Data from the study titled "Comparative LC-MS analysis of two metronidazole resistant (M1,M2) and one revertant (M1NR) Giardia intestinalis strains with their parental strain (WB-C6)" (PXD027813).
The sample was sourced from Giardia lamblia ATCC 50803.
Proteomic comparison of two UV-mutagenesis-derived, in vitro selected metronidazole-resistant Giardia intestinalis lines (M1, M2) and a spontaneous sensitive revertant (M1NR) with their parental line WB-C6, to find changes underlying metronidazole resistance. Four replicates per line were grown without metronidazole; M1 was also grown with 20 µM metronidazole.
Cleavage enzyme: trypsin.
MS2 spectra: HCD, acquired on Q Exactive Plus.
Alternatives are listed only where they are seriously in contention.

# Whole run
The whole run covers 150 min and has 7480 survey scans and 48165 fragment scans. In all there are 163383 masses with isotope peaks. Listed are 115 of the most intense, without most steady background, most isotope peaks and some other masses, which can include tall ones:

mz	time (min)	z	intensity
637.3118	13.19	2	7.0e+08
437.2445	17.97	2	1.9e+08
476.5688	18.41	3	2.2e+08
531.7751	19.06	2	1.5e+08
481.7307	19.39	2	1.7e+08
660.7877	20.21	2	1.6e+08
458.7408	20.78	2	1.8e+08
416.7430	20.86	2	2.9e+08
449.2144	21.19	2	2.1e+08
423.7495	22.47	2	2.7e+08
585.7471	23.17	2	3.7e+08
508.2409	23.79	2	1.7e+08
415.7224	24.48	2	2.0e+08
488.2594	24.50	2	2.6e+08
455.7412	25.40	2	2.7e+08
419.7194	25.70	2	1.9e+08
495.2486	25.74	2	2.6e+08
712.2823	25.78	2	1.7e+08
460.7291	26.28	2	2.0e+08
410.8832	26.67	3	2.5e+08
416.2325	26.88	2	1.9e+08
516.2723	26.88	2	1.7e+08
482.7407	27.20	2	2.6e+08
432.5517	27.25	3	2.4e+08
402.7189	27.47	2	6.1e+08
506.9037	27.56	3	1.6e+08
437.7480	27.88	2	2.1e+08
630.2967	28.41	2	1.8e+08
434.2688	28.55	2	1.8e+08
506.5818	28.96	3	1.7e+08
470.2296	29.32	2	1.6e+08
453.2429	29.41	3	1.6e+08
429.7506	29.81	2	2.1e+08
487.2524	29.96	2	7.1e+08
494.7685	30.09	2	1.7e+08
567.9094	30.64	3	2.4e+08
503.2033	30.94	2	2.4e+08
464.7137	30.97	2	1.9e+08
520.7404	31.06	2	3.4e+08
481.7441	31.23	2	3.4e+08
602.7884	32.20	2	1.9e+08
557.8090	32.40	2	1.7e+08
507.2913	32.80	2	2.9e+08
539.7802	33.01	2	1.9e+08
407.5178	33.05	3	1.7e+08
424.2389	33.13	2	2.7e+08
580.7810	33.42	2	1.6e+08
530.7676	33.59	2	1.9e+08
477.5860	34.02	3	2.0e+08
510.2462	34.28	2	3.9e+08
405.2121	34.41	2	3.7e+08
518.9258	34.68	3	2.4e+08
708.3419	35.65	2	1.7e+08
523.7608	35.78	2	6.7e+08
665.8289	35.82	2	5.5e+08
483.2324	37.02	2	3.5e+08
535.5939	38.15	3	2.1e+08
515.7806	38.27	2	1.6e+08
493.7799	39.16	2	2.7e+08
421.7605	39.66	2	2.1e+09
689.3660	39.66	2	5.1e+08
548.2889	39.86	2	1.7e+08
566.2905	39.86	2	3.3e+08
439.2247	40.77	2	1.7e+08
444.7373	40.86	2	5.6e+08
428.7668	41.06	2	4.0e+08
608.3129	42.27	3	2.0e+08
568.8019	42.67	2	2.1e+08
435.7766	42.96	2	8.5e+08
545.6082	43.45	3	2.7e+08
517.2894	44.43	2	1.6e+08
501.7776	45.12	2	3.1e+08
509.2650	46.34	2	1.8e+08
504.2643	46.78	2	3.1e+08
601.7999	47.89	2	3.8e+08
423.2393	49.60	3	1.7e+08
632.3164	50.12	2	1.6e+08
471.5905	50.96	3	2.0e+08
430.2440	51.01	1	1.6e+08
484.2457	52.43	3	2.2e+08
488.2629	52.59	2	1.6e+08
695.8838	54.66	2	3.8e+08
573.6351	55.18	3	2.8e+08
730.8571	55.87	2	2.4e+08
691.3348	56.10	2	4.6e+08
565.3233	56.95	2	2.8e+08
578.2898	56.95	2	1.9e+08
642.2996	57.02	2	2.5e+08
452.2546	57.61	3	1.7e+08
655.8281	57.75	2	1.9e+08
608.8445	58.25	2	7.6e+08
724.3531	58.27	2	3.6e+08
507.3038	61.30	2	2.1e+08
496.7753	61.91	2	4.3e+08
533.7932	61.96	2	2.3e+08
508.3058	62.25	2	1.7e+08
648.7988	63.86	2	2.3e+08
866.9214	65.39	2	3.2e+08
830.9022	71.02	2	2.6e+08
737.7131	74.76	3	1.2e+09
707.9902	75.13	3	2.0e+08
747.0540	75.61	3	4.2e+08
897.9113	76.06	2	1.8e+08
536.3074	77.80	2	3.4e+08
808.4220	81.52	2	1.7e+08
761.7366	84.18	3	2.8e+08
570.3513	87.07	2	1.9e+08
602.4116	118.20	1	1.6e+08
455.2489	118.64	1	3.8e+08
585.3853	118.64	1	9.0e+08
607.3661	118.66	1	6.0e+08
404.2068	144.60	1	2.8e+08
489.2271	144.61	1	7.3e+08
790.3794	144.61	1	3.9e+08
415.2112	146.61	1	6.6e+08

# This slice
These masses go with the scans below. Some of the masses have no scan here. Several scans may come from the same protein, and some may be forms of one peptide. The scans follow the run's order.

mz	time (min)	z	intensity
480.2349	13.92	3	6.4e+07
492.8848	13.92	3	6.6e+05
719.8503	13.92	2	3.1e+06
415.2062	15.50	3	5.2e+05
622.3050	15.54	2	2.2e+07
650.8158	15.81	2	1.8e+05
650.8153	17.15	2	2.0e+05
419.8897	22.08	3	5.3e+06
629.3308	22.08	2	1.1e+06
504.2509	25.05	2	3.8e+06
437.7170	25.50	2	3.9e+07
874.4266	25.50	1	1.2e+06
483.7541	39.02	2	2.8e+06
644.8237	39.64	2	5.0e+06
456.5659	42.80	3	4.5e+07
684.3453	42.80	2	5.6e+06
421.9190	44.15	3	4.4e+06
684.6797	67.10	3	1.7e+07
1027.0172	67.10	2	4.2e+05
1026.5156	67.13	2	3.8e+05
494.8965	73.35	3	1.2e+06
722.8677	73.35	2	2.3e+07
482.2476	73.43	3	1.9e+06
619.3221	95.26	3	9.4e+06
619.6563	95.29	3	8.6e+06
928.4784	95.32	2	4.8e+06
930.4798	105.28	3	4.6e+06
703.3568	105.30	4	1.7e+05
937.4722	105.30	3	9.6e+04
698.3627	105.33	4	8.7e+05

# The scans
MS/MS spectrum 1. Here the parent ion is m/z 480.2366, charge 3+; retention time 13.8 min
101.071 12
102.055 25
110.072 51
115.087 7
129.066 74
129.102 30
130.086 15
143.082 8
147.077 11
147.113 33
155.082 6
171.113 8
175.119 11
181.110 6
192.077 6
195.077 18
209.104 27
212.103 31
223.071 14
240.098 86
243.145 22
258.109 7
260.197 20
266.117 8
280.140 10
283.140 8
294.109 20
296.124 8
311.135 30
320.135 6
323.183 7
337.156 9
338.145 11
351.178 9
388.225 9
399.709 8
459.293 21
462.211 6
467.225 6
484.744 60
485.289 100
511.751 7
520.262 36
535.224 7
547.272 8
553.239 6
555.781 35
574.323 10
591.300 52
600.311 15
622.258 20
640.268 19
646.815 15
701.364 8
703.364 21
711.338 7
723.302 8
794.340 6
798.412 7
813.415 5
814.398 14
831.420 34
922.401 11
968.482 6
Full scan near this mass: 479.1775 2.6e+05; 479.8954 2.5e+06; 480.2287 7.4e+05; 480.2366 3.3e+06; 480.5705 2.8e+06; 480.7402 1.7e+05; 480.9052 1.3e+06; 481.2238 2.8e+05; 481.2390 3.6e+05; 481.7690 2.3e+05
Interpretation: EQAAAHQEDAQLK, 0.99
Source protein: Axoneme-associated protein GASP-180 (GL50803_0013475, A0A644F9I4)
What each peak is:
240.10 → b(2)-H2O
484.74 → y(8)²⁺
591.30 → y(11)²⁺
110.07 → immonium H
520.26 → y(9)²⁺
555.78 → y(10)²⁺
831.42 → y(7)
147.11 → y(1)
129.10 → y(1)-H2O
311.14 → b(3)-H2O
209.10 → internal-AH
102.06 → a(1)
459.29 → y(4)
703.36 → y(6)
260.20 → y(2)
646.82 → y(12)-NH3²⁺
130.09 → y(1)-NH3
814.40 → y(7)-NH3
101.07 → immonium Q
574.32 → y(5)
280.14 → internal-AAH
351.18 → internal-AAAH
547.27 → y(10)-NH3²⁺
143.08 → internal-AA
258.11 → b(2)
115.09 → internal-AA-CO
511.75 → y(9)-NH3²⁺
968.48 → y(8)
181.11 → internal-AH-CO
813.42 → y(7)-H2O

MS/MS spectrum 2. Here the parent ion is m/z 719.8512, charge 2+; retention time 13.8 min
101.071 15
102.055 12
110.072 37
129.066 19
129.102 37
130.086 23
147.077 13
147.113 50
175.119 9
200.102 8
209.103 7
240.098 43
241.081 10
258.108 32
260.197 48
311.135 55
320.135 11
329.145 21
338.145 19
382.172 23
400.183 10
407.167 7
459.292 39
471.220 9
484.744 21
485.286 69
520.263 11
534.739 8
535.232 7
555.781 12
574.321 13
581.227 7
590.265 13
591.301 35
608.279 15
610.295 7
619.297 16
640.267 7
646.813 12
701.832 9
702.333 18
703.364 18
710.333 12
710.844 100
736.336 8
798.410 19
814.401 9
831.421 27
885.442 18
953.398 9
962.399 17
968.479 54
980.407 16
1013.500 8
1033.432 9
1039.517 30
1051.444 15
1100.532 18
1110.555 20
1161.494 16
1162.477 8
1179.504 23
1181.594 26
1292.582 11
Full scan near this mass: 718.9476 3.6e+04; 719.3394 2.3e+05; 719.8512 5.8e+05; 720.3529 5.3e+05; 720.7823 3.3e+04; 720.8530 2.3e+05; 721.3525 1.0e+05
The same neutral mass as scan 1, at another charge and at about the same time. Shared peaks include scan 1's y(5), y(6), y(7), y(8), y(8)²⁺, y(9)²⁺, y(10)²⁺ and y(11)²⁺.
Interpretation: EQAAAHQEDAQLK, 0.99
Source protein: Axoneme-associated protein GASP-180 (GL50803_0013475, A0A644F9I4)
What each peak is:
710.84 → precursor-H2O²⁺
311.14 → b(3)-H2O
968.48 → y(8)
147.11 → y(1)
260.20 → y(2)
240.10 → b(2)-H2O
459.29 → y(4)
129.10 → y(1)-H2O
110.07 → immonium H
591.30 → y(11)²⁺
258.11 → b(2)
1039.52 → y(9)
831.42 → y(7)
1181.59 → y(11)
130.09 → y(1)-NH3
1179.50 → b(11)
382.17 → b(4)-H2O
484.74 → y(8)²⁺
329.15 → b(3)
1110.56 → y(10)
703.36 → y(6)
962.40 → b(9)-H2O
1161.49 → b(11)-H2O
980.41 → b(9)
608.28 → b(6)
101.07 → immonium Q
1051.44 → b(10)
574.32 → y(5)
555.78 → y(10)²⁺
646.81 → y(12)-NH3²⁺
102.06 → a(1)
520.26 → y(9)²⁺
1292.58 → b(12)
400.18 → b(4)
241.08 → b(2)-NH3
1033.43 → b(10)-H2O
471.22 → b(5)
814.40 → y(7)-NH3
736.34 → b(7)
200.10 → internal-QA
1162.48 → b(11)-NH3
209.10 → internal-AH

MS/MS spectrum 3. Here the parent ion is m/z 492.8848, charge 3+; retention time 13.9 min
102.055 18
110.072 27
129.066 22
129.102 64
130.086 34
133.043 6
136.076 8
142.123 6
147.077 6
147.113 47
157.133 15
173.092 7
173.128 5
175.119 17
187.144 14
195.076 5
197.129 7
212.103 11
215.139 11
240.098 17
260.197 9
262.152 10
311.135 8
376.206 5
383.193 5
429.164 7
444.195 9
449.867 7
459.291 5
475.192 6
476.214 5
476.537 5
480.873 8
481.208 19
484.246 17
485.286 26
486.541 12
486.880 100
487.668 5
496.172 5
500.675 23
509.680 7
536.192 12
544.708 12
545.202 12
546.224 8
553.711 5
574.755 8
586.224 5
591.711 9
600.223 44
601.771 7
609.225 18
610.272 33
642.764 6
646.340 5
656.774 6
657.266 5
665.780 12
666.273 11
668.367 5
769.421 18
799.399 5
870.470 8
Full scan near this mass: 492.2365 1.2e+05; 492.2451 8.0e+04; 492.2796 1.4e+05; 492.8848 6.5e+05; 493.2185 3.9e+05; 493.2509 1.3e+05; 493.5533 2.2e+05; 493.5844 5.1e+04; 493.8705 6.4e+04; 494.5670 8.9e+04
Compared with scan 1, the neutral mass is about 37.94 Da heavier. The peaks in common include that scan's y(1), y(2) and y(4). Shifted by that mass, divided by the ion's charge: that scan's y(10)²⁺ to 574.76, y(11)²⁺ to 610.27.
Interpretation: EQAAAHQEDAQLK plus a calcium ion in place of two protons (+37.947 Da), site not determined, 0.90
Source protein: Axoneme-associated protein GASP-180 (GL50803_0013475, A0A644F9I4)
What each peak is:
486.88 → precursor-H2O³⁺
129.10 → y(1)-H2O
147.11 → y(1)
600.22 → b(11)-H2O²⁺
130.09 → y(1)-NH3
610.27 → y(11)²⁺
110.07 → immonium H
500.68 → b(9)-H2O²⁺
102.06 → a(1)
609.23 → b(11)²⁺
240.10 → b(2)-H2O
536.19 → b(10)-H2O²⁺
545.20 → b(10)²⁺
260.20 → y(2)
311.14 → b(3)-H2O
574.76 → y(10)²⁺
509.68 → b(9)²⁺
656.77 → b(12)-H2O²⁺
657.27 → b(12)-NH3²⁺
459.29 → y(4)

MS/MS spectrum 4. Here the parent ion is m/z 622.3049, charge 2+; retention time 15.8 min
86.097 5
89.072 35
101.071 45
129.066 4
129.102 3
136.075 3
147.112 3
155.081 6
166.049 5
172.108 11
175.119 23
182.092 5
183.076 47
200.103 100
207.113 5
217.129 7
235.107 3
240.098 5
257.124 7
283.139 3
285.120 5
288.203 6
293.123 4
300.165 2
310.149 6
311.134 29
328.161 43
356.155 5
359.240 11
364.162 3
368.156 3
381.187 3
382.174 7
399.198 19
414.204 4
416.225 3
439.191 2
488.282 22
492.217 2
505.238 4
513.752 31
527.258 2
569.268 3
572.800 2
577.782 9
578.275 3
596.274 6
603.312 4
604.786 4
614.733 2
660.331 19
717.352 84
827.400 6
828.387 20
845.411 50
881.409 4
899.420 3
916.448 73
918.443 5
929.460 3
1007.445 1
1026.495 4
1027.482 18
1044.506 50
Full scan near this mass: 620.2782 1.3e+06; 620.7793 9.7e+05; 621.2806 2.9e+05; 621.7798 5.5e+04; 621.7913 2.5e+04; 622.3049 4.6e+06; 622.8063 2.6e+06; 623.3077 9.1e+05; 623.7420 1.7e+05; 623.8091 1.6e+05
Interpretation: AQQAQGGDEAIR, 0.99
Source protein: Axoneme-associated protein GASP-180 (GL50803_0013475, A0A644F9I4)
What each peak is:
200.10 → b(2)
717.35 → y(7)
916.45 → y(9)
845.41 → y(8)
1044.51 → y(10)
183.08 → b(2)-NH3
101.07 → immonium Q
328.16 → b(3)
513.75 → y(10)-H2O²⁺
311.13 → b(3)-NH3
175.12 → y(1)
488.28 → y(4)
828.39 → y(8)-NH3
399.20 → b(4)
660.33 → y(6)
1027.48 → y(10)-NH3
172.11 → a(2)
359.24 → y(3)
577.78 → y(11)-H2O²⁺
382.17 → b(4)-NH3
257.12 → internal-QQ
310.15 → b(3)-H2O
827.40 → y(8)-H2O
288.20 → y(2)
182.09 → b(2)-H2O
86.10 → immonium L/I
1026.50 → y(10)-H2O
603.31 → y(5)
414.20 → y(8)-H2O²⁺
381.19 → b(4)-H2O
578.28 → y(11)-NH3²⁺
899.42 → y(9)-NH3
527.26 → b(5)
300.17 → a(3)

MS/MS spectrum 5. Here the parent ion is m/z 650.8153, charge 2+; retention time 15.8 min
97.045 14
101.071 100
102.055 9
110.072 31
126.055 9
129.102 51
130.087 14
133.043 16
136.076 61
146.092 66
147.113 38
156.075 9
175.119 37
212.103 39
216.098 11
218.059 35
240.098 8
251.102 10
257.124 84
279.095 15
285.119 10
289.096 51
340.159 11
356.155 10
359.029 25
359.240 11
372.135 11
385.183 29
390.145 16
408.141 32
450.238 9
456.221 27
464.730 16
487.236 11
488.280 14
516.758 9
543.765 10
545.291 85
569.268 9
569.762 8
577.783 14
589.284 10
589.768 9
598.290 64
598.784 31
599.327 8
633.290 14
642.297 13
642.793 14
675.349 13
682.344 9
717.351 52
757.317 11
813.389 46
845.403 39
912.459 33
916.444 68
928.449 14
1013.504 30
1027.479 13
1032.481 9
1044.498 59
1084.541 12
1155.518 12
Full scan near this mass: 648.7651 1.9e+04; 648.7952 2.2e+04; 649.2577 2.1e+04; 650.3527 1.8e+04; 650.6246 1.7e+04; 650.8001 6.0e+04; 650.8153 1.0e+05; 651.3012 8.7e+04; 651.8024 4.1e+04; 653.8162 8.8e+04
Relative to scan 4, the neutral mass is about 57.02 Da heavier. Shared peaks include that scan's y(1), y(3), y(4), y(7), y(8), y(9) and y(10). Moved by the same mass: scan 4's b(2) to 257.12, b(3) to 385.18, b(4) to 456.22.
Interpretation: [+57.0215]-AQQAQGGDEAIR, 0.70
Source protein: Axoneme-associated protein GASP-180 (GL50803_0013475, A0A644F9I4), if the peptide is right
What each peak is:
101.07 → a(1)
257.12 → b(2)
916.44 → y(9)
1044.50 → y(10)
717.35 → y(7)
845.40 → y(8)
175.12 → y(1)
385.18 → b(3)
456.22 → b(4)
577.78 → y(11)-H2O²⁺
488.28 → y(4)
642.79 → precursor-NH3²⁺ M+1
642.30 → precursor-NH3²⁺
1027.48 → y(10)-NH3
359.24 → y(3)
102.06 → immonium E
240.10 → b(2)-NH3

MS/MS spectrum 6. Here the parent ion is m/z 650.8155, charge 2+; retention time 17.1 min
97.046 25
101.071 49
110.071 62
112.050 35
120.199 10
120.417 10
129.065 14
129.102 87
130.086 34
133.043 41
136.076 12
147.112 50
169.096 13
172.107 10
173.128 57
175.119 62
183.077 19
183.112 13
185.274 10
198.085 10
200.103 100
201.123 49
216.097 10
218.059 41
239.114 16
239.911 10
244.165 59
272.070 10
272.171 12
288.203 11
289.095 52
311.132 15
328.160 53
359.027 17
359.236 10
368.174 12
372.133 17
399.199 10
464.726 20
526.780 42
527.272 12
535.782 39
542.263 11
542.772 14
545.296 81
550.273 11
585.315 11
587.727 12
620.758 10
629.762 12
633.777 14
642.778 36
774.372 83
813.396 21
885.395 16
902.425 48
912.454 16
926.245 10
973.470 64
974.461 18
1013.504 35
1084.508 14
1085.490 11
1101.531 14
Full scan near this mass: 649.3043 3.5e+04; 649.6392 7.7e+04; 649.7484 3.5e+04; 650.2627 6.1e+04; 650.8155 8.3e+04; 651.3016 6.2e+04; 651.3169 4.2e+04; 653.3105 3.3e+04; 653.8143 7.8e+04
Compared with scan 4, the neutral mass is about 57.02 Da heavier. Recurring here: that scan's b(2), b(3), b(4), y(1), y(2) and y(3). Moved by the same mass: scan 4's y(4) to 545.30, y(7) to 774.37, y(8) to 902.43, y(9) to 973.47, y(10) to 1101.53.
Interpretation: AQQAQGGDE[+57.0215]AIR, 0.65; else AQQAQGGD[+57.0215]EAIR, 0.05
Source protein: Axoneme-associated protein GASP-180 (GL50803_0013475, A0A644F9I4), if the peptide is right
What each peak is (first sequence):
200.10 → b(2)
774.37 → y(7)
545.30 → y(4)
973.47 → y(9)
175.12 → y(1)
328.16 → b(3)
101.07 → immonium Q
902.43 → y(8)
183.08 → b(2)-NH3
885.40 → y(8)-NH3
311.13 → b(3)-NH3
1084.51 → y(10)-NH3
1101.53 → y(10)
288.20 → y(2)
542.26 → y(10)-H2O²⁺
399.20 → b(4)
359.24 → y(3)
172.11 → a(2)

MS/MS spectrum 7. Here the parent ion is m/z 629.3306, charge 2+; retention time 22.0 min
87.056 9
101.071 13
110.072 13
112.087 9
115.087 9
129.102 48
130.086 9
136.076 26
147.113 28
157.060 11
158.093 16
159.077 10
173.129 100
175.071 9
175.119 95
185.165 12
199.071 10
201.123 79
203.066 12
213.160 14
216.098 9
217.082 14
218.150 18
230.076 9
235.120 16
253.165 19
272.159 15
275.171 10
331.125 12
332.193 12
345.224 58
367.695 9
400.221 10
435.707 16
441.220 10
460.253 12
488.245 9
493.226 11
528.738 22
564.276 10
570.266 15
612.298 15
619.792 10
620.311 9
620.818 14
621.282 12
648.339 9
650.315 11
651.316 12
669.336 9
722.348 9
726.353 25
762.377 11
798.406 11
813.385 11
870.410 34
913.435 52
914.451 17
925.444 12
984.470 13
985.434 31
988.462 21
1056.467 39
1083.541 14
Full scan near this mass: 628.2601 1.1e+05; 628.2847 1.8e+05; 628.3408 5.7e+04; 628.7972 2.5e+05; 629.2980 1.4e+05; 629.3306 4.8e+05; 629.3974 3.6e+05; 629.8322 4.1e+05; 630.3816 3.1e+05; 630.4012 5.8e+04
Interpretation: LREQAAEDAVR, 0.99
Source protein: Axoneme-associated protein GASP-180 (GL50803_0013475, A0A644F9I4)
What each peak is:
175.12 → y(1)
345.22 → y(3)
913.44 → b(8)
988.46 → y(9)
253.17 → b(2)-NH3
158.09 → y(1)-NH3
620.82 → precursor-NH3²⁺
1083.54 → b(10)
101.07 → immonium Q
984.47 → b(9)
460.25 → y(4)
798.41 → b(7)
564.28 → y(10)-NH3²⁺
112.09 → immonium R-NH3

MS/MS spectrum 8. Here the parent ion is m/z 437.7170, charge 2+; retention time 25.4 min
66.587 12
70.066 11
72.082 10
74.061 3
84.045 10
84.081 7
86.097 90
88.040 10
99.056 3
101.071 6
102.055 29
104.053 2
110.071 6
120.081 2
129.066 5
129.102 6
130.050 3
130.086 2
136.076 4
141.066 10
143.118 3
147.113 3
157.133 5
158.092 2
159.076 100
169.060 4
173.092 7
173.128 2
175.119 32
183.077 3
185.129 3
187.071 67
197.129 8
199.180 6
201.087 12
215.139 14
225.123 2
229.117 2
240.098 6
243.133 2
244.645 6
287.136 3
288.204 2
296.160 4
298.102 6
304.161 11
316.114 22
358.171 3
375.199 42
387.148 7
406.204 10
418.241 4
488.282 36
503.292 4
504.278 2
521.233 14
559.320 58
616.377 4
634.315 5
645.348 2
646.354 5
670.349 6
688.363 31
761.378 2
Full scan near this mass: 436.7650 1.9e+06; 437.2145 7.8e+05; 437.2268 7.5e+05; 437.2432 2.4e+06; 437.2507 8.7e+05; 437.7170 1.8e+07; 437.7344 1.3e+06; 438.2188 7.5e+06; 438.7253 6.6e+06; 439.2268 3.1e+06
Interpretation: DAEALAER, 0.99
Source protein: Axoneme-associated protein GASP-180 (GL50803_0013475, A0A644F9I4)
What each peak is:
159.08 → a(2)
86.10 → immonium L/I
187.07 → b(2)
559.32 → y(5)
375.20 → y(3)
488.28 → y(4)
175.12 → y(1)
688.36 → y(6)
102.06 → immonium E
316.11 → b(3)
201.09 → internal-AE
304.16 → y(2)
84.05 → immonium E-H2O
88.04 → a(1)
173.09 → internal-AE-CO
387.15 → b(4)
670.35 → y(6)-H2O
244.65 → y(4)²⁺
298.10 → b(3)-H2O
157.13 → internal-AL-CO
169.06 → b(2)-H2O
185.13 → internal-AL
358.17 → y(3)-NH3
287.14 → y(2)-NH3
183.08 → internal-AE-H2O
158.09 → y(1)-NH3

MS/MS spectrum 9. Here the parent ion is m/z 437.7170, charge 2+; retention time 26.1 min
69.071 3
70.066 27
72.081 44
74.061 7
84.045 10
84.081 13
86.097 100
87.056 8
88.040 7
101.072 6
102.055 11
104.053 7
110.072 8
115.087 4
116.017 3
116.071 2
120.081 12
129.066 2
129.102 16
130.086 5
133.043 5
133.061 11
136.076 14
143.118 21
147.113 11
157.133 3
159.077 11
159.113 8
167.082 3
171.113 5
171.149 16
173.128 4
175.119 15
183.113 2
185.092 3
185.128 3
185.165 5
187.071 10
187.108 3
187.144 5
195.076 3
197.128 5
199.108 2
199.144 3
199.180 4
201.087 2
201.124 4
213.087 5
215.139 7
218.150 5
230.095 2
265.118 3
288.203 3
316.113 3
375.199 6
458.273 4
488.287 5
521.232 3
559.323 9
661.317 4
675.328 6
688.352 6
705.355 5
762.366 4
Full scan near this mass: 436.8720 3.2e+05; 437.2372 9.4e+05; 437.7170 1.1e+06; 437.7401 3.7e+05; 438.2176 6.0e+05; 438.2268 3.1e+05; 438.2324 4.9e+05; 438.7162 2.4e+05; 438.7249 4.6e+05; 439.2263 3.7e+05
The same precursor as scan 8. Shared peaks include scan 8's b(2), b(3), y(1), y(3), y(4), y(5) and y(6).
Interpretation: DAEALAER, 0.99
Source protein: Axoneme-associated protein GASP-180 (GL50803_0013475, A0A644F9I4)
What each peak is:
86.10 → immonium L/I
175.12 → y(1)
159.08 → a(2)
102.06 → immonium E
84.05 → immonium E-H2O
187.07 → b(2)
559.32 → y(5)
88.04 → a(1)
375.20 → y(3)
688.35 → y(6)
488.29 → y(4)
316.11 → b(3)

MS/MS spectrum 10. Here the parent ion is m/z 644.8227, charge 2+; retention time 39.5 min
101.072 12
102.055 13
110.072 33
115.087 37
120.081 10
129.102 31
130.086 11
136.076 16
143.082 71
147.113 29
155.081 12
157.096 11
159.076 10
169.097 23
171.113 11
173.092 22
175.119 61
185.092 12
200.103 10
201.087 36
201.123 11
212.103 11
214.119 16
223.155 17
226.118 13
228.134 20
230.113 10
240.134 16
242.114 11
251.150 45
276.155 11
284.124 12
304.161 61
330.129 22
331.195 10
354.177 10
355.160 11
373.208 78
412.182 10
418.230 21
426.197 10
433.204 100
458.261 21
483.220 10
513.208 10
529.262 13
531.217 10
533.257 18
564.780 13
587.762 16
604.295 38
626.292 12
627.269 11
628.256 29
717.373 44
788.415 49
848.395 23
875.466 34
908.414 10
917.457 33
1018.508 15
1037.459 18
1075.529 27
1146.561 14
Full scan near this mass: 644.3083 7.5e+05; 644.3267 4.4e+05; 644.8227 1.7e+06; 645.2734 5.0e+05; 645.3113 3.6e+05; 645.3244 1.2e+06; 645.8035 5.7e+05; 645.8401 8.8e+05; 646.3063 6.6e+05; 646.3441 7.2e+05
Interpretation: AAAGTEALADAAEK, 0.99
Source protein: Axoneme-associated protein GASP-180 (GL50803_0013475, A0A644F9I4)
What each peak is:
143.08 → b(2)
788.42 → y(8)
717.37 → y(7)
604.30 → y(6)
115.09 → a(2)
917.46 → y(9)
129.10 → y(1)-H2O
147.11 → y(1)
1075.53 → y(11)
418.23 → y(4)
533.26 → y(5)
214.12 → b(3)
1018.51 → y(10)
1146.56 → y(12)
529.26 → y(11)-H2O²⁺
564.78 → y(12)-H2O²⁺
102.06 → immonium E
276.16 → y(2)
130.09 → y(1)-NH3
212.10 → internal-AGT-H2O
230.11 → internal-AGT
354.18 → b(5)-H2O
483.22 → b(6)-H2O
200.10 → internal-AAG

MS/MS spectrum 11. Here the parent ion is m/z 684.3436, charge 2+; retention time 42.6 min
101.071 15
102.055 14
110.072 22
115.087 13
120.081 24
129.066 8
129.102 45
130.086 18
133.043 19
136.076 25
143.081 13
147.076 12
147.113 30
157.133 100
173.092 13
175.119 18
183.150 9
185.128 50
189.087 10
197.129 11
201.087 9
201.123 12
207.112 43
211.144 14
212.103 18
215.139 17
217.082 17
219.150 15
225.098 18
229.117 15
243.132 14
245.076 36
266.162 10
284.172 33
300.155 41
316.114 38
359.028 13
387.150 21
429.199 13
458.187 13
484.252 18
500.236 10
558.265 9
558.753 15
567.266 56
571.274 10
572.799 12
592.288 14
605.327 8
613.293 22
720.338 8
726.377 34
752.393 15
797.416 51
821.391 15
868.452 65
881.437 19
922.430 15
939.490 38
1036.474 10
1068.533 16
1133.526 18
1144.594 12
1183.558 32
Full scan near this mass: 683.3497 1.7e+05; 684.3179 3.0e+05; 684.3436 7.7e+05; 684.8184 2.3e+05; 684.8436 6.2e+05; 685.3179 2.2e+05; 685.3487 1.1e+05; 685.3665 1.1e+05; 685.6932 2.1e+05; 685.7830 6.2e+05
Interpretation: ALDEAAALEAEHK, 0.99
Source protein: Axoneme-associated protein GASP-180 (GL50803_0013475, A0A644F9I4)
What each peak is:
157.13 → a(2)
868.45 → y(8)
797.42 → y(7)
185.13 → b(2)
129.10 → y(1)-H2O
300.16 → b(3)
316.11 → internal-DEA
939.49 → y(9)
245.08 → internal-DE
726.38 → y(6)
284.17 → y(2)
1183.56 → y(11)
147.11 → y(1)
110.07 → immonium H
613.29 → y(5)
387.15 → internal-DEAA
484.25 → y(4)
130.09 → y(1)-NH3
217.08 → internal-DE-CO
215.14 → internal-LE-CO
1068.53 → y(10)
229.12 → internal-LD
243.13 → internal-LE
102.06 → immonium E
592.29 → y(11)²⁺
429.20 → b(4)
173.09 → internal-EA-CO
143.08 → internal-AA
115.09 → internal-AA-CO
201.12 → internal-LD-CO
500.24 → b(5)
266.16 → y(2)-H2O
571.27 → b(6)
201.09 → internal-EA

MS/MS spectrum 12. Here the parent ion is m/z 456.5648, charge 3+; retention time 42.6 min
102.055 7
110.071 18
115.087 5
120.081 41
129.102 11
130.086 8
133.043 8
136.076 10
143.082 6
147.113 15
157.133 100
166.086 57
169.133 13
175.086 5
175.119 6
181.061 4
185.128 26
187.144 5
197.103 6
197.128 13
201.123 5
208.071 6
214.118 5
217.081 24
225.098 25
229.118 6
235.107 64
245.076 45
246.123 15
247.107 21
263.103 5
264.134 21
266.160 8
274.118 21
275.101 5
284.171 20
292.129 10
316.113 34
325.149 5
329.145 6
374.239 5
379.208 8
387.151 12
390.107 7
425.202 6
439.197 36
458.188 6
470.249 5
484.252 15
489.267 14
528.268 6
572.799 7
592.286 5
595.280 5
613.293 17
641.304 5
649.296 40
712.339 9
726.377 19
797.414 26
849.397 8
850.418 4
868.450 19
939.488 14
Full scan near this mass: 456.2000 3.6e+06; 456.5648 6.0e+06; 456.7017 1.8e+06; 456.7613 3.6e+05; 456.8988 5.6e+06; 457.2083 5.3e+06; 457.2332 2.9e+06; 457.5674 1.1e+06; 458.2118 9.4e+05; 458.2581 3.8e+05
The same neutral mass as scan 11, in a different charge state and at about the same time. Shared peaks include that scan's y(2), y(4), y(5), y(6), y(7), y(8), y(9) and y(11)²⁺.
Interpretation: ALDEAAALEAEHK, 0.99
Source protein: Axoneme-associated protein GASP-180 (GL50803_0013475, A0A644F9I4)
What each peak is:
157.13 → a(2)
316.11 → internal-DEA
185.13 → b(2)
797.41 → y(7)
284.17 → y(2)
868.45 → y(8)
726.38 → y(6)
110.07 → immonium H
613.29 → y(5)
147.11 → y(1)
484.25 → y(4)
939.49 → y(9)
387.15 → internal-DEAA
129.10 → y(1)-H2O
266.16 → y(2)-H2O
130.09 → y(1)-NH3
102.06 → immonium E
470.25 → y(9)²⁺
592.29 → y(11)²⁺
595.28 → y(5)-H2O
214.12 → internal-AAA

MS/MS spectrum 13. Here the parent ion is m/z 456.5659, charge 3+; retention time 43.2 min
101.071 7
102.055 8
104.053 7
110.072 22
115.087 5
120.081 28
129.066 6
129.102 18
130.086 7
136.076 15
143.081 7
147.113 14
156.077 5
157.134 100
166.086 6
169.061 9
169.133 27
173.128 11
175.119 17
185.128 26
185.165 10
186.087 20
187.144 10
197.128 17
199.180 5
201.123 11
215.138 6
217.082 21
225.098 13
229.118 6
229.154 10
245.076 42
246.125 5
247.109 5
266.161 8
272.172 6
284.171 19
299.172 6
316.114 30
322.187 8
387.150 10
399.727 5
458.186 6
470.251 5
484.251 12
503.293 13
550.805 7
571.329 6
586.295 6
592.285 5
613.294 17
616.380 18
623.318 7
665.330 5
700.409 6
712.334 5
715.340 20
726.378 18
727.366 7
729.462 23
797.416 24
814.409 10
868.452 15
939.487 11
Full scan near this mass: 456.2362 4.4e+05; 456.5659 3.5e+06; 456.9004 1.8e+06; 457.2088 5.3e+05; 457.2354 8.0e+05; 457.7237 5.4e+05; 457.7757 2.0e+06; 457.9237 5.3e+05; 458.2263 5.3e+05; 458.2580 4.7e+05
Same neutral mass as scan 11, at another charge. Recurring here: that scan's y(2), y(4), y(5), y(6), y(7), y(8), y(9) and y(11)²⁺.
Interpretation: ALDEAAALEAEHK, 0.99
Source protein: Axoneme-associated protein GASP-180 (GL50803_0013475, A0A644F9I4)
What each peak is:
157.13 → a(2)
316.11 → internal-DEA
185.13 → b(2)
797.42 → y(7)
110.07 → immonium H
284.17 → y(2)
129.10 → y(1)-H2O
726.38 → y(6)
613.29 → y(5)
868.45 → y(8)
147.11 → y(1)
484.25 → y(4)
939.49 → y(9)
387.15 → internal-DEAA
266.16 → y(2)-H2O
102.06 → immonium E
130.09 → y(1)-NH3
592.29 → y(11)²⁺
470.25 → y(9)²⁺

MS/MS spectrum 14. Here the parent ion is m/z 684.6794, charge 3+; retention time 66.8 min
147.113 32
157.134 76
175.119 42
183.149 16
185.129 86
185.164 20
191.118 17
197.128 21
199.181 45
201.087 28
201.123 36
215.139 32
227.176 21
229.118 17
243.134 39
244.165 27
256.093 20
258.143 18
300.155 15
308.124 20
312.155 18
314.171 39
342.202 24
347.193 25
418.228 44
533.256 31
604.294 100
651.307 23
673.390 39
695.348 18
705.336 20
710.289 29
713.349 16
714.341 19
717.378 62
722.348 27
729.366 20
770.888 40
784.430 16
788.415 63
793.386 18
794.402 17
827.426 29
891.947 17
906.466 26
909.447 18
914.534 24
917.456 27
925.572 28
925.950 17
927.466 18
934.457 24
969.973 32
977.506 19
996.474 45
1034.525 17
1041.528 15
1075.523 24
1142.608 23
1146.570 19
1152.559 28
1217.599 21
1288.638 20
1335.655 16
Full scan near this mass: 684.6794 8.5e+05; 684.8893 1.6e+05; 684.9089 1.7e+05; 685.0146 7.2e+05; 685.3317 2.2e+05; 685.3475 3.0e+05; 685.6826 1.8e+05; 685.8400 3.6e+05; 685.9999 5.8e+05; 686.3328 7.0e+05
Compared with scan 10, this peptide measures about 763.39 Da heavier. Recurring here: scan 10's y(4), y(5), y(6), y(7), y(8), y(9), y(11) and y(12). Shifted by that mass: scan 10's b(2) to 906.47 (b(9) here), b(3) to 977.51 (b(10) here).
Interpretation: IAELEAHAAAGTEALADAAEK, 0.99
Source protein: Axoneme-associated protein GASP-180 (GL50803_0013475, A0A644F9I4)
What each peak is:
604.29 → y(6)
185.13 → b(2)
157.13 → a(2)
788.42 → y(8)
717.38 → y(7)
418.23 → y(4)
314.17 → b(3)
243.13 → internal-EL
969.97 → y(20)²⁺
147.11 → y(1)
215.14 → internal-EL-CO
533.26 → y(5)
201.09 → internal-AE
917.46 → y(9)
906.47 → b(9)
347.19 → y(3)
1075.52 → y(11)
934.46 → y(19)²⁺
1217.60 → y(13)
1288.64 → y(14)
1146.57 → y(12)
977.51 → b(10)
258.14 → y(2)-H2O
1034.53 → b(11)
925.95 → y(19)-NH3²⁺
1335.66 → b(14)
713.35 → y(15)²⁺
300.16 → internal-LAD

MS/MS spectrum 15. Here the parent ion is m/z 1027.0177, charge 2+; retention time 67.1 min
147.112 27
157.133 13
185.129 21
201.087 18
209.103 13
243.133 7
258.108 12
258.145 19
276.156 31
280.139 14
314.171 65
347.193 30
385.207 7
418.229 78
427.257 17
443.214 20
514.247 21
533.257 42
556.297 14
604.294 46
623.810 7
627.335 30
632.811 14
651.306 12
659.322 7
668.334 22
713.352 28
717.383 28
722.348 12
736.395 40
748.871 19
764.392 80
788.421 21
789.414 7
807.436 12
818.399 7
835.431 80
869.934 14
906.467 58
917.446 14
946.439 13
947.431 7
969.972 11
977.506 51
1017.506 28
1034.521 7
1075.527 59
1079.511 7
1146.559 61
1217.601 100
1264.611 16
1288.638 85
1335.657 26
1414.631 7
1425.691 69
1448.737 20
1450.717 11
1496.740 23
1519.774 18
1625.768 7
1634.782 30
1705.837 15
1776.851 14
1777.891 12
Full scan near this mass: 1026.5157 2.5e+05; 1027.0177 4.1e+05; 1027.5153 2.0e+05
Interpretation: IAELEAHAAAGTEALADAAEK isolated at M+1, 0.99
Source protein: Axoneme-associated protein GASP-180 (GL50803_0013475, A0A644F9I4)
What each peak is:
1217.60 → y(13)
1288.64 → y(14)
835.43 → b(8)
764.39 → b(7)
418.23 → y(4)
1425.69 → y(15)
314.17 → b(3)
1146.56 → y(12)
1075.53 → y(11)
906.47 → b(9)
977.51 → b(10)
604.29 → y(6)
533.26 → y(5)
736.40 → a(7)
276.16 → y(2)
347.19 → y(3)
627.34 → b(6)
717.38 → y(7)
713.35 → y(15)²⁺
1017.51 → precursor-H2O²⁺
147.11 → y(1)
1335.66 → b(14)
1496.74 → y(16)
668.33 → b(14)²⁺
788.42 → y(8)
185.13 → b(2)
443.21 → internal-AELE
1448.74 → b(15)
748.87 → y(16)²⁺
258.15 → y(2)-H2O
201.09 → internal-AE
1519.77 → b(16)
427.26 → b(4)
1264.61 → b(13)
1705.84 → b(18)
280.14 → internal-AHA
556.30 → b(5)
869.93 → y(18)²⁺
632.81 → b(13)²⁺
157.13 → a(2)
209.10 → internal-AH
807.44 → a(8)
258.11 → internal-ADA
969.97 → y(20)²⁺
1625.77 → y(17)
1034.52 → b(11)
623.81 → b(13)-H2O²⁺
659.32 → b(14)-H2O²⁺
243.13 → internal-EL
385.21 → internal-EALA

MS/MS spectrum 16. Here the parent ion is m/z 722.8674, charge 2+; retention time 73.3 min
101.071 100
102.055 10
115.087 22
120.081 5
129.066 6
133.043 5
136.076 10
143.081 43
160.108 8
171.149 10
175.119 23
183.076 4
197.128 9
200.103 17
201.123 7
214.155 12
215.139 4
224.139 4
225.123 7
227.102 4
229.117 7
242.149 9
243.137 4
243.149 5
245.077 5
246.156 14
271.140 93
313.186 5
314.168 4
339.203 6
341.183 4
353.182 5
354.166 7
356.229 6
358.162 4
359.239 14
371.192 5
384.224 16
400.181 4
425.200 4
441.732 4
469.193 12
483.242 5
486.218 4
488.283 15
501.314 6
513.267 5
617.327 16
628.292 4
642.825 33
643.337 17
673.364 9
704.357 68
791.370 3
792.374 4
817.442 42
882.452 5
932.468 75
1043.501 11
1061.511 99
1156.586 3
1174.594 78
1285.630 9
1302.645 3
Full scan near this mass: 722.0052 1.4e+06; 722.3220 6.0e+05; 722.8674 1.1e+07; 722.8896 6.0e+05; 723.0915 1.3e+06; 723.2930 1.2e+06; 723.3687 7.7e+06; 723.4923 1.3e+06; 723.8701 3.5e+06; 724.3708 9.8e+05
Interpretation: AAQLEDLSEELAR, 0.99
Source protein: Axoneme-associated protein GASP-180 (GL50803_0013475, A0A644F9I4)
What each peak is:
101.07 → immonium Q
1061.51 → y(9)
271.14 → b(3)
1174.59 → y(10)
932.47 → y(8)
704.36 → y(6)
143.08 → b(2)
817.44 → y(7)
642.83 → y(11)-H2O²⁺
175.12 → y(1)
115.09 → a(2)
200.10 → internal-AQ
384.22 → b(4)
617.33 → y(5)
488.28 → y(4)
246.16 → y(2)
359.24 → y(3)
214.16 → internal-QL-CO
1043.50 → y(9)-H2O
102.06 → immonium E
242.15 → internal-QL
1285.63 → y(11)-NH3
201.12 → internal-LS
229.12 → internal-DL
356.23 → a(4)
371.19 → internal-QLE
245.08 → internal-ED
513.27 → b(5)
313.19 → internal-AQL
353.18 → internal-QLE-H2O
628.29 → b(6)
486.22 → internal-QLED
314.17 → internal-ELA
358.16 → internal-LED
1156.59 → y(10)-H2O
1302.65 → y(11)

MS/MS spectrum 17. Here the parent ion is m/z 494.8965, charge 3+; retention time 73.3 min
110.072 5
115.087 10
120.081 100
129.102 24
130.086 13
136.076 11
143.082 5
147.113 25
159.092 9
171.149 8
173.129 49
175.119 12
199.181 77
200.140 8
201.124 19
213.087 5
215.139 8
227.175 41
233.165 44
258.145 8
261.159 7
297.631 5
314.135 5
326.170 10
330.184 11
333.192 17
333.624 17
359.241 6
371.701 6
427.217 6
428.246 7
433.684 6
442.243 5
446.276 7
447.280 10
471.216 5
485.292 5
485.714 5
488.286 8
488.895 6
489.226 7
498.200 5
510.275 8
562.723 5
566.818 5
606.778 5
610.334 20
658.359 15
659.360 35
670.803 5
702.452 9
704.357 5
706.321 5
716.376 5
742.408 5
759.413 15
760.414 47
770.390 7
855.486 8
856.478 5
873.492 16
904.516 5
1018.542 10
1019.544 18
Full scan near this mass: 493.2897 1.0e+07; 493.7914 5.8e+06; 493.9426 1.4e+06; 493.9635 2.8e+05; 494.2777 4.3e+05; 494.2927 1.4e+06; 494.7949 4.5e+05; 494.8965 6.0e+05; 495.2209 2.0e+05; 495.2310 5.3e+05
Interpretation: AAQLEDLSEELAR + a calcium ion in place of two protons (+37.947 Da) (site open), 0.40
Source protein: Axoneme-associated protein GASP-180 (GL50803_0013475, A0A644F9I4), if the peptide is right
What each peak is:
175.12 → y(1)
115.09 → a(2)
488.29 → y(4)
489.23 → precursor-NH3³⁺
488.90 → precursor-H2O³⁺
359.24 → y(3)
471.22 → y(12)³⁺
706.32 → y(12)²⁺
606.78 → y(10)²⁺
704.36 → y(6)
143.08 → b(2)
485.71 → y(8)²⁺
670.80 → y(11)²⁺

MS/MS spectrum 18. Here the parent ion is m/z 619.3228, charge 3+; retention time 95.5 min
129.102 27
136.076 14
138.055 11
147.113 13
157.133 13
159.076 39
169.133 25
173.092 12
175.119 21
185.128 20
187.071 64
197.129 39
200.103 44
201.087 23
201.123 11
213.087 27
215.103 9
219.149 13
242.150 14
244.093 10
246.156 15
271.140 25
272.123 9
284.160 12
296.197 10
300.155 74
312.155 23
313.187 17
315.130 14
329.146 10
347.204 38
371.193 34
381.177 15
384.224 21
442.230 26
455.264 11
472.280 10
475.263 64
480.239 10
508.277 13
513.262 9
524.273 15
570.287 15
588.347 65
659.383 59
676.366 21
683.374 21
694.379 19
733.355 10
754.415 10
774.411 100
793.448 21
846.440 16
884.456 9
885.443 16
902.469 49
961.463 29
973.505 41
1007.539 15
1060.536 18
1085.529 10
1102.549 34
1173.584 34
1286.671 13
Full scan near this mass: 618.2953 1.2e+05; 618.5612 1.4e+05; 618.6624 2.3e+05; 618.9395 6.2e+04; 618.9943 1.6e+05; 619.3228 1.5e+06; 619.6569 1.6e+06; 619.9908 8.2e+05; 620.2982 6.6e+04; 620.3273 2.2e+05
Interpretation: DALAAQLAEAQDALQTAR, 0.99
Source protein: Axoneme-associated protein GASP-180 (GL50803_0013475, A0A644F9I4)
What each peak is:
774.41 → y(7)
300.16 → b(3)
588.35 → y(5)
187.07 → b(2)
475.26 → y(4)
659.38 → y(6)
902.47 → y(8)
200.10 → internal-AQ
973.51 → y(9)
159.08 → a(2)
347.20 → y(3)
1173.58 → y(11)
371.19 → b(4)
1102.55 → y(10)
442.23 → b(5)
271.14 → internal-AAQ
201.09 → internal-AE
175.12 → y(1)
384.22 → internal-LAAQ
683.37 → b(7)
185.13 → internal-AL
313.19 → internal-AQL
885.44 → y(8)-NH3
570.29 → b(6)
246.16 → y(2)
242.15 → internal-QL
315.13 → internal-AQD
1286.67 → y(12)
157.13 → internal-AL-CO
173.09 → internal-TA
244.09 → internal-QD
1085.53 → y(10)-NH3
329.15 → internal-EAQ
754.42 → b(8)
272.12 → internal-AEA
884.46 → y(8)-H2O

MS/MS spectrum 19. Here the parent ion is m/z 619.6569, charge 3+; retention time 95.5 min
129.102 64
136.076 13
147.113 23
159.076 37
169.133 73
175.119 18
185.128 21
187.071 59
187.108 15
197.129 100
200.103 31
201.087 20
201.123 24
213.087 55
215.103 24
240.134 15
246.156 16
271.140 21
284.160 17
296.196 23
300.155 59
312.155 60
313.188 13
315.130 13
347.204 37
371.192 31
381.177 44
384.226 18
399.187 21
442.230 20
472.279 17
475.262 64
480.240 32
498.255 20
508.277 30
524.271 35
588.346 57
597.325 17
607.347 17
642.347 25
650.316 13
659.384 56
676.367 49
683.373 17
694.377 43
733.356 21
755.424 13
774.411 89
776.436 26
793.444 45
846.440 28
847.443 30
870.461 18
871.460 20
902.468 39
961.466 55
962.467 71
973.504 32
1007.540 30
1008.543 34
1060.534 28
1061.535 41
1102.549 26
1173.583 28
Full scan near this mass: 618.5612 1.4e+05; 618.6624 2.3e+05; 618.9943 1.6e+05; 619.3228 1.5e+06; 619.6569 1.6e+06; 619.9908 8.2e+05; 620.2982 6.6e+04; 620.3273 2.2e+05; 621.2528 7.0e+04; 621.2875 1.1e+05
Interpretation: DALAAQLAEAQDALQTAR isolated at M+1, 0.99
Source protein: Axoneme-associated protein GASP-180 (GL50803_0013475, A0A644F9I4)
What each peak is:
774.41 → y(7)
475.26 → y(4)
300.16 → b(3)
187.07 → b(2)
588.35 → y(5)
659.38 → y(6)
902.47 → y(8)
159.08 → a(2)
347.20 → y(3)
973.50 → y(9)
371.19 → b(4)
1173.58 → y(11)
1102.55 → y(10)
271.14 → internal-AAQ
442.23 → b(5)
384.23 → internal-LAAQ
175.12 → y(1)
683.37 → b(7)
246.16 → y(2)
313.19 → internal-AQL
315.13 → internal-AQD

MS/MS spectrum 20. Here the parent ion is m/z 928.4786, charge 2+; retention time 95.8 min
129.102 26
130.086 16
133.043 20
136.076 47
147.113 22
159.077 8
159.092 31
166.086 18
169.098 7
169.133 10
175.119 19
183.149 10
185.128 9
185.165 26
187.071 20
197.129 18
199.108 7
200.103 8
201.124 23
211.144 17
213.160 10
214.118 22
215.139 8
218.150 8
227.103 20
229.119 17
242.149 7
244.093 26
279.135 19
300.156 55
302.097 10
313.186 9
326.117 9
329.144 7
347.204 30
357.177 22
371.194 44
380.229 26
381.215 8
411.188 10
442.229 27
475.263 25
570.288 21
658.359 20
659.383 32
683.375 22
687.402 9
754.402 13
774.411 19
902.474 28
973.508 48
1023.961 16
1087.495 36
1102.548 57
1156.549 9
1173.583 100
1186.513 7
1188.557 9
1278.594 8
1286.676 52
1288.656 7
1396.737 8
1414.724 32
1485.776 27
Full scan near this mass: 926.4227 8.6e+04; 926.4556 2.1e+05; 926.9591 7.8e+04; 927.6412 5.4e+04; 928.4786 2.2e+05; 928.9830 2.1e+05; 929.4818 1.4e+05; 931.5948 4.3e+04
Same neutral mass as scan 18, in a different charge state and at about the same time. Recurring here: that scan's y(4), y(6), y(7), y(8), y(9), y(10), y(11) and y(12).
Interpretation: DALAAQLAEAQDALQTAR, 0.99
Source protein: Axoneme-associated protein GASP-180 (GL50803_0013475, A0A644F9I4)
What each peak is:
1173.58 → y(11)
1102.55 → y(10)
300.16 → b(3)
1286.68 → y(12)
973.51 → y(9)
371.19 → b(4)
659.38 → y(6)
1414.72 → y(13)
347.20 → y(3)
902.47 → y(8)
442.23 → b(5)
1485.78 → y(14)
244.09 → internal-QD
475.26 → y(4)
683.38 → b(7)
570.29 → b(6)
187.07 → b(2)
175.12 → y(1)
774.41 → y(7)
754.40 → b(8)
1156.55 → y(11)-NH3
313.19 → internal-AQL
185.13 → internal-AL
159.08 → a(2)
1396.74 → y(13)-H2O
200.10 → internal-AQ
242.15 → internal-QL
329.14 → internal-EAQ

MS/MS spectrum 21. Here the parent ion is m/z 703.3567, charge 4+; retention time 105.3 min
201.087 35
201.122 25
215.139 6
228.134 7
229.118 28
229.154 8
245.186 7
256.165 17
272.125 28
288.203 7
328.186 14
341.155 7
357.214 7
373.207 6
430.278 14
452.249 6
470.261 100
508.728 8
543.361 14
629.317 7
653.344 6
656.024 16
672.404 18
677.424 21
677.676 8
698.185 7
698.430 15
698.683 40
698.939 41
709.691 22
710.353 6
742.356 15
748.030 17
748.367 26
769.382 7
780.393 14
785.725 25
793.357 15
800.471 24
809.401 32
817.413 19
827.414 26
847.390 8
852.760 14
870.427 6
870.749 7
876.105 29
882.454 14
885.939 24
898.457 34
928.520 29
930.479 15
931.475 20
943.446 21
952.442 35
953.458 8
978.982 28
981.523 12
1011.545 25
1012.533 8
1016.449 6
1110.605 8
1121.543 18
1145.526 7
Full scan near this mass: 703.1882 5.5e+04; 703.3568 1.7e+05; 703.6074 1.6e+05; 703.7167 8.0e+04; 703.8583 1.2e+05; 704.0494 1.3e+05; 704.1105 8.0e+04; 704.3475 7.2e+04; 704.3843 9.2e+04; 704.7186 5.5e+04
Interpretation: ALAEAIDGIADHGDAAQQLQQELAALR and a sodium ion in place of a proton (+21.982 Da), position not fixed by the fragments, 0.90
Source protein: Axoneme-associated protein GASP-180 (GL50803_0013475, A0A644F9I4)
What each peak is:
809.40 → y(23)³⁺
928.52 → y(8)
876.11 → y(25)³⁺
978.98 → y(18)²⁺
272.13 → internal-AEA
748.37 → y(21)³⁺ M+1
785.73 → y(22)³⁺
800.47 → y(7)
885.94 → y(16)²⁺
709.69 → y(20)³⁺
943.45 → y(17)²⁺
817.41 → y(15)²⁺
1121.54 → y(21)²⁺
672.40 → y(6)
256.17 → b(3)
748.03 → y(21)³⁺
328.19 → y(6)-NH3²⁺
430.28 → y(4)
543.36 → y(5)
780.39 → y(14)-NH3²⁺
629.32 → y(17)³⁺
288.20 → y(2)

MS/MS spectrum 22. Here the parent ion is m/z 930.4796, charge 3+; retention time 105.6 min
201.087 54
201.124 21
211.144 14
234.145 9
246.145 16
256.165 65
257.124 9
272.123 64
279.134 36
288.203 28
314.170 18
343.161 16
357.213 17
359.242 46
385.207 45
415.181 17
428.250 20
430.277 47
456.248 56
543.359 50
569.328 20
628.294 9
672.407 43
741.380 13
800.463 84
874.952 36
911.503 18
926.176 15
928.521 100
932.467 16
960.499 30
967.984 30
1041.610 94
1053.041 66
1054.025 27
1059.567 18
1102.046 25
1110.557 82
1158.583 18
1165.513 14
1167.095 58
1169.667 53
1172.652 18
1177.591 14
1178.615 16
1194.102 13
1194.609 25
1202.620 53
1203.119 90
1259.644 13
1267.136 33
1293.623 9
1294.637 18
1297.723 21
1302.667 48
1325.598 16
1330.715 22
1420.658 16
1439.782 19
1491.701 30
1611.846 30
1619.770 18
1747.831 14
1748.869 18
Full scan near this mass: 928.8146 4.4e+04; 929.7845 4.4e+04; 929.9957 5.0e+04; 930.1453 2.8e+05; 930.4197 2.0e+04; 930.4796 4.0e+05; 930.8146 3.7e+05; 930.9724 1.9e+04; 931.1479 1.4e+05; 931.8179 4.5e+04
Interpretation: ALAEAIDGIADHGDAAQQLQQELAALR isolated at M+1, 0.99
Source protein: Axoneme-associated protein GASP-180 (GL50803_0013475, A0A644F9I4)
What each peak is:
928.52 → y(8)
1041.61 → y(9)
1203.12 → y(23)²⁺ M+1
800.46 → y(7)
1110.56 → y(21)²⁺
1053.04 → y(20)²⁺
256.17 → b(3)
272.12 → internal-AEA
1167.10 → y(22)²⁺
456.25 → b(5)
201.09 → internal-AE
1169.67 → y(10)
1202.62 → y(23)²⁺
543.36 → y(5)
1302.67 → y(25)²⁺
430.28 → y(4)
359.24 → y(3)
385.21 → b(4)
672.41 → y(6)
874.95 → y(16)²⁺
1267.14 → y(24)²⁺
1491.70 → b(16)
1611.85 → y(15)
967.98 → y(18)²⁺
288.20 → y(2)
1102.05 → y(21)-NH3²⁺
1194.61 → y(23)-NH3²⁺ M+1
1297.72 → y(11)
569.33 → b(6)
428.25 → a(5)
1439.78 → y(13)
314.17 → internal-LAE
911.50 → y(8)-NH3
1619.77 → b(17)
1158.58 → y(22)-NH3²⁺
357.21 → a(4)
1420.66 → b(15)
932.47 → y(17)²⁺
1747.83 → b(18)
1177.59 → b(12)
1194.10 → y(23)-NH3²⁺
741.38 → b(8)
257.12 → internal-QQ

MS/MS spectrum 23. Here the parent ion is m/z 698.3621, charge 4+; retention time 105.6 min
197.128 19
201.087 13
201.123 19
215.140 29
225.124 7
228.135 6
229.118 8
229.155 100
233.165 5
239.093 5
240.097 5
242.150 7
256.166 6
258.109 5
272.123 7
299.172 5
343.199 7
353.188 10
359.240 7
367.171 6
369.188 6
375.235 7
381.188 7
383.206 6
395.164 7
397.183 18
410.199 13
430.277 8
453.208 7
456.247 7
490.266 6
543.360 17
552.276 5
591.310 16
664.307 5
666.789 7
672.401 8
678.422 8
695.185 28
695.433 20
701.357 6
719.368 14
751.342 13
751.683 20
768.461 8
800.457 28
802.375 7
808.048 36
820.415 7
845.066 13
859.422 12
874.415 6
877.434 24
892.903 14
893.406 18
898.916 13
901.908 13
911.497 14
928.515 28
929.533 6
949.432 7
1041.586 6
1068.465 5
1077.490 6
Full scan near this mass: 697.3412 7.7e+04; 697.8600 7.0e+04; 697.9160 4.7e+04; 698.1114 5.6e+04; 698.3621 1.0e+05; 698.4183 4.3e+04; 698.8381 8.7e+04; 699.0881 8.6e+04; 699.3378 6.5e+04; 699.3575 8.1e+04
Interpretation: ALAEAIDGIADHGDAAQQLQQELAALR isolated at M+2, 0.90
Source protein: Axoneme-associated protein GASP-180 (GL50803_0013475, A0A644F9I4)
What each peak is:
800.46 → y(7)
928.52 → y(8)
543.36 → y(5)
911.50 → y(8)-NH3
430.28 → y(4)
672.40 → y(6)
359.24 → y(3)
456.25 → b(5)
256.17 → b(3)
1041.59 → y(9)
874.42 → b(18)²⁺

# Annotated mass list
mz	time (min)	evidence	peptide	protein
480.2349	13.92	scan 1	EQAAAHQEDAQLK	Axoneme-associated protein GASP-180 (A0A644F9I4)
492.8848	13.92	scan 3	EQAAAHQEDAQLK with a calcium ion in place of two protons (+37.947 Da) (unlocalised)	Axoneme-associated protein GASP-180 (A0A644F9I4)
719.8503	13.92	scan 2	EQAAAHQEDAQLK	Axoneme-associated protein GASP-180 (A0A644F9I4)
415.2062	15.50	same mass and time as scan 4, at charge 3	AQQAQGGDEAIR	Axoneme-associated protein GASP-180 (A0A644F9I4)
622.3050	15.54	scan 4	AQQAQGGDEAIR	Axoneme-associated protein GASP-180 (A0A644F9I4)
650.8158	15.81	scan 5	[+57.0215]-AQQAQGGDEAIR (uncertain)	Axoneme-associated protein GASP-180 (A0A644F9I4), if the peptide is right
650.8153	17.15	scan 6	AQQAQGGDE[+57.0215]AIR (uncertain)	Axoneme-associated protein GASP-180 (A0A644F9I4), if the peptide is right
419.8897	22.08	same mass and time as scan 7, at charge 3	LREQAAEDAVR	Axoneme-associated protein GASP-180 (A0A644F9I4)
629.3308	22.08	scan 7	LREQAAEDAVR	Axoneme-associated protein GASP-180 (A0A644F9I4)
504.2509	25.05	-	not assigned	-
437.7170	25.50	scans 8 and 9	DAEALAER	Axoneme-associated protein GASP-180 (A0A644F9I4)
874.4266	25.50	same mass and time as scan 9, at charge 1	DAEALAER	Axoneme-associated protein GASP-180 (A0A644F9I4)
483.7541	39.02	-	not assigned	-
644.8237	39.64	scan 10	AAAGTEALADAAEK	Axoneme-associated protein GASP-180 (A0A644F9I4)
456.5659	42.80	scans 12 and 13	ALDEAAALEAEHK	Axoneme-associated protein GASP-180 (A0A644F9I4)
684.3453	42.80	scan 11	ALDEAAALEAEHK	Axoneme-associated protein GASP-180 (A0A644F9I4)
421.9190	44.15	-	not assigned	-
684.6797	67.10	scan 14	IAELEAHAAAGTEALADAAEK	Axoneme-associated protein GASP-180 (A0A644F9I4)
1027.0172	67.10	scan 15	IAELEAHAAAGTEALADAAEK isolated at M+1	Axoneme-associated protein GASP-180 (A0A644F9I4)
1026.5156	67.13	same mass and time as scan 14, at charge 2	IAELEAHAAAGTEALADAAEK	Axoneme-associated protein GASP-180 (A0A644F9I4)
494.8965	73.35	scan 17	AAQLEDLSEELAR and a calcium ion in place of two protons (+37.947 Da), position not fixed by the fragments (only a guess)	Axoneme-associated protein GASP-180 (A0A644F9I4), if the peptide is right
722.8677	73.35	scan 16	AAQLEDLSEELAR	Axoneme-associated protein GASP-180 (A0A644F9I4)
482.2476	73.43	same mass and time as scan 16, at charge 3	AAQLEDLSEELAR	Axoneme-associated protein GASP-180 (A0A644F9I4)
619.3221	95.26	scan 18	DALAAQLAEAQDALQTAR	Axoneme-associated protein GASP-180 (A0A644F9I4)
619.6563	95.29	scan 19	DALAAQLAEAQDALQTAR isolated at M+1	Axoneme-associated protein GASP-180 (A0A644F9I4)
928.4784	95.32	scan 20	DALAAQLAEAQDALQTAR	Axoneme-associated protein GASP-180 (A0A644F9I4)
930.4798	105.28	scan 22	ALAEAIDGIADHGDAAQQLQQELAALR isolated at M+1	Axoneme-associated protein GASP-180 (A0A644F9I4)
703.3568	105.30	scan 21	ALAEAIDGIADHGDAAQQLQQELAALR plus a sodium ion in place of a proton (+21.982 Da), site not determined	Axoneme-associated protein GASP-180 (A0A644F9I4)
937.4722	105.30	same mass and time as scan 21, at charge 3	ALAEAIDGIADHGDAAQQLQQELAALR plus a sodium ion in place of a proton (+21.982 Da), site not determined	Axoneme-associated protein GASP-180 (A0A644F9I4)
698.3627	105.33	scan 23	ALAEAIDGIADHGDAAQQLQQELAALR isolated at M+2	Axoneme-associated protein GASP-180 (A0A644F9I4)

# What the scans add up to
- Scans 1, 2, 3, 4, 7, 8, 9, 10, 11, 12, 13, 14, 15, 16, 18, 19, 20, 21, 22 and 23: 10 peptides of Axoneme-associated protein GASP-180 (GL50803_0013475, A0A644F9I4). These scans cover residues 1082-1108, 1123-1159, 1162-1169, 1191-1211, 1216-1227, 1250-1262 and 1269-1286 of its 8035 residues. Scans 5, 6 and 17 may belong here too.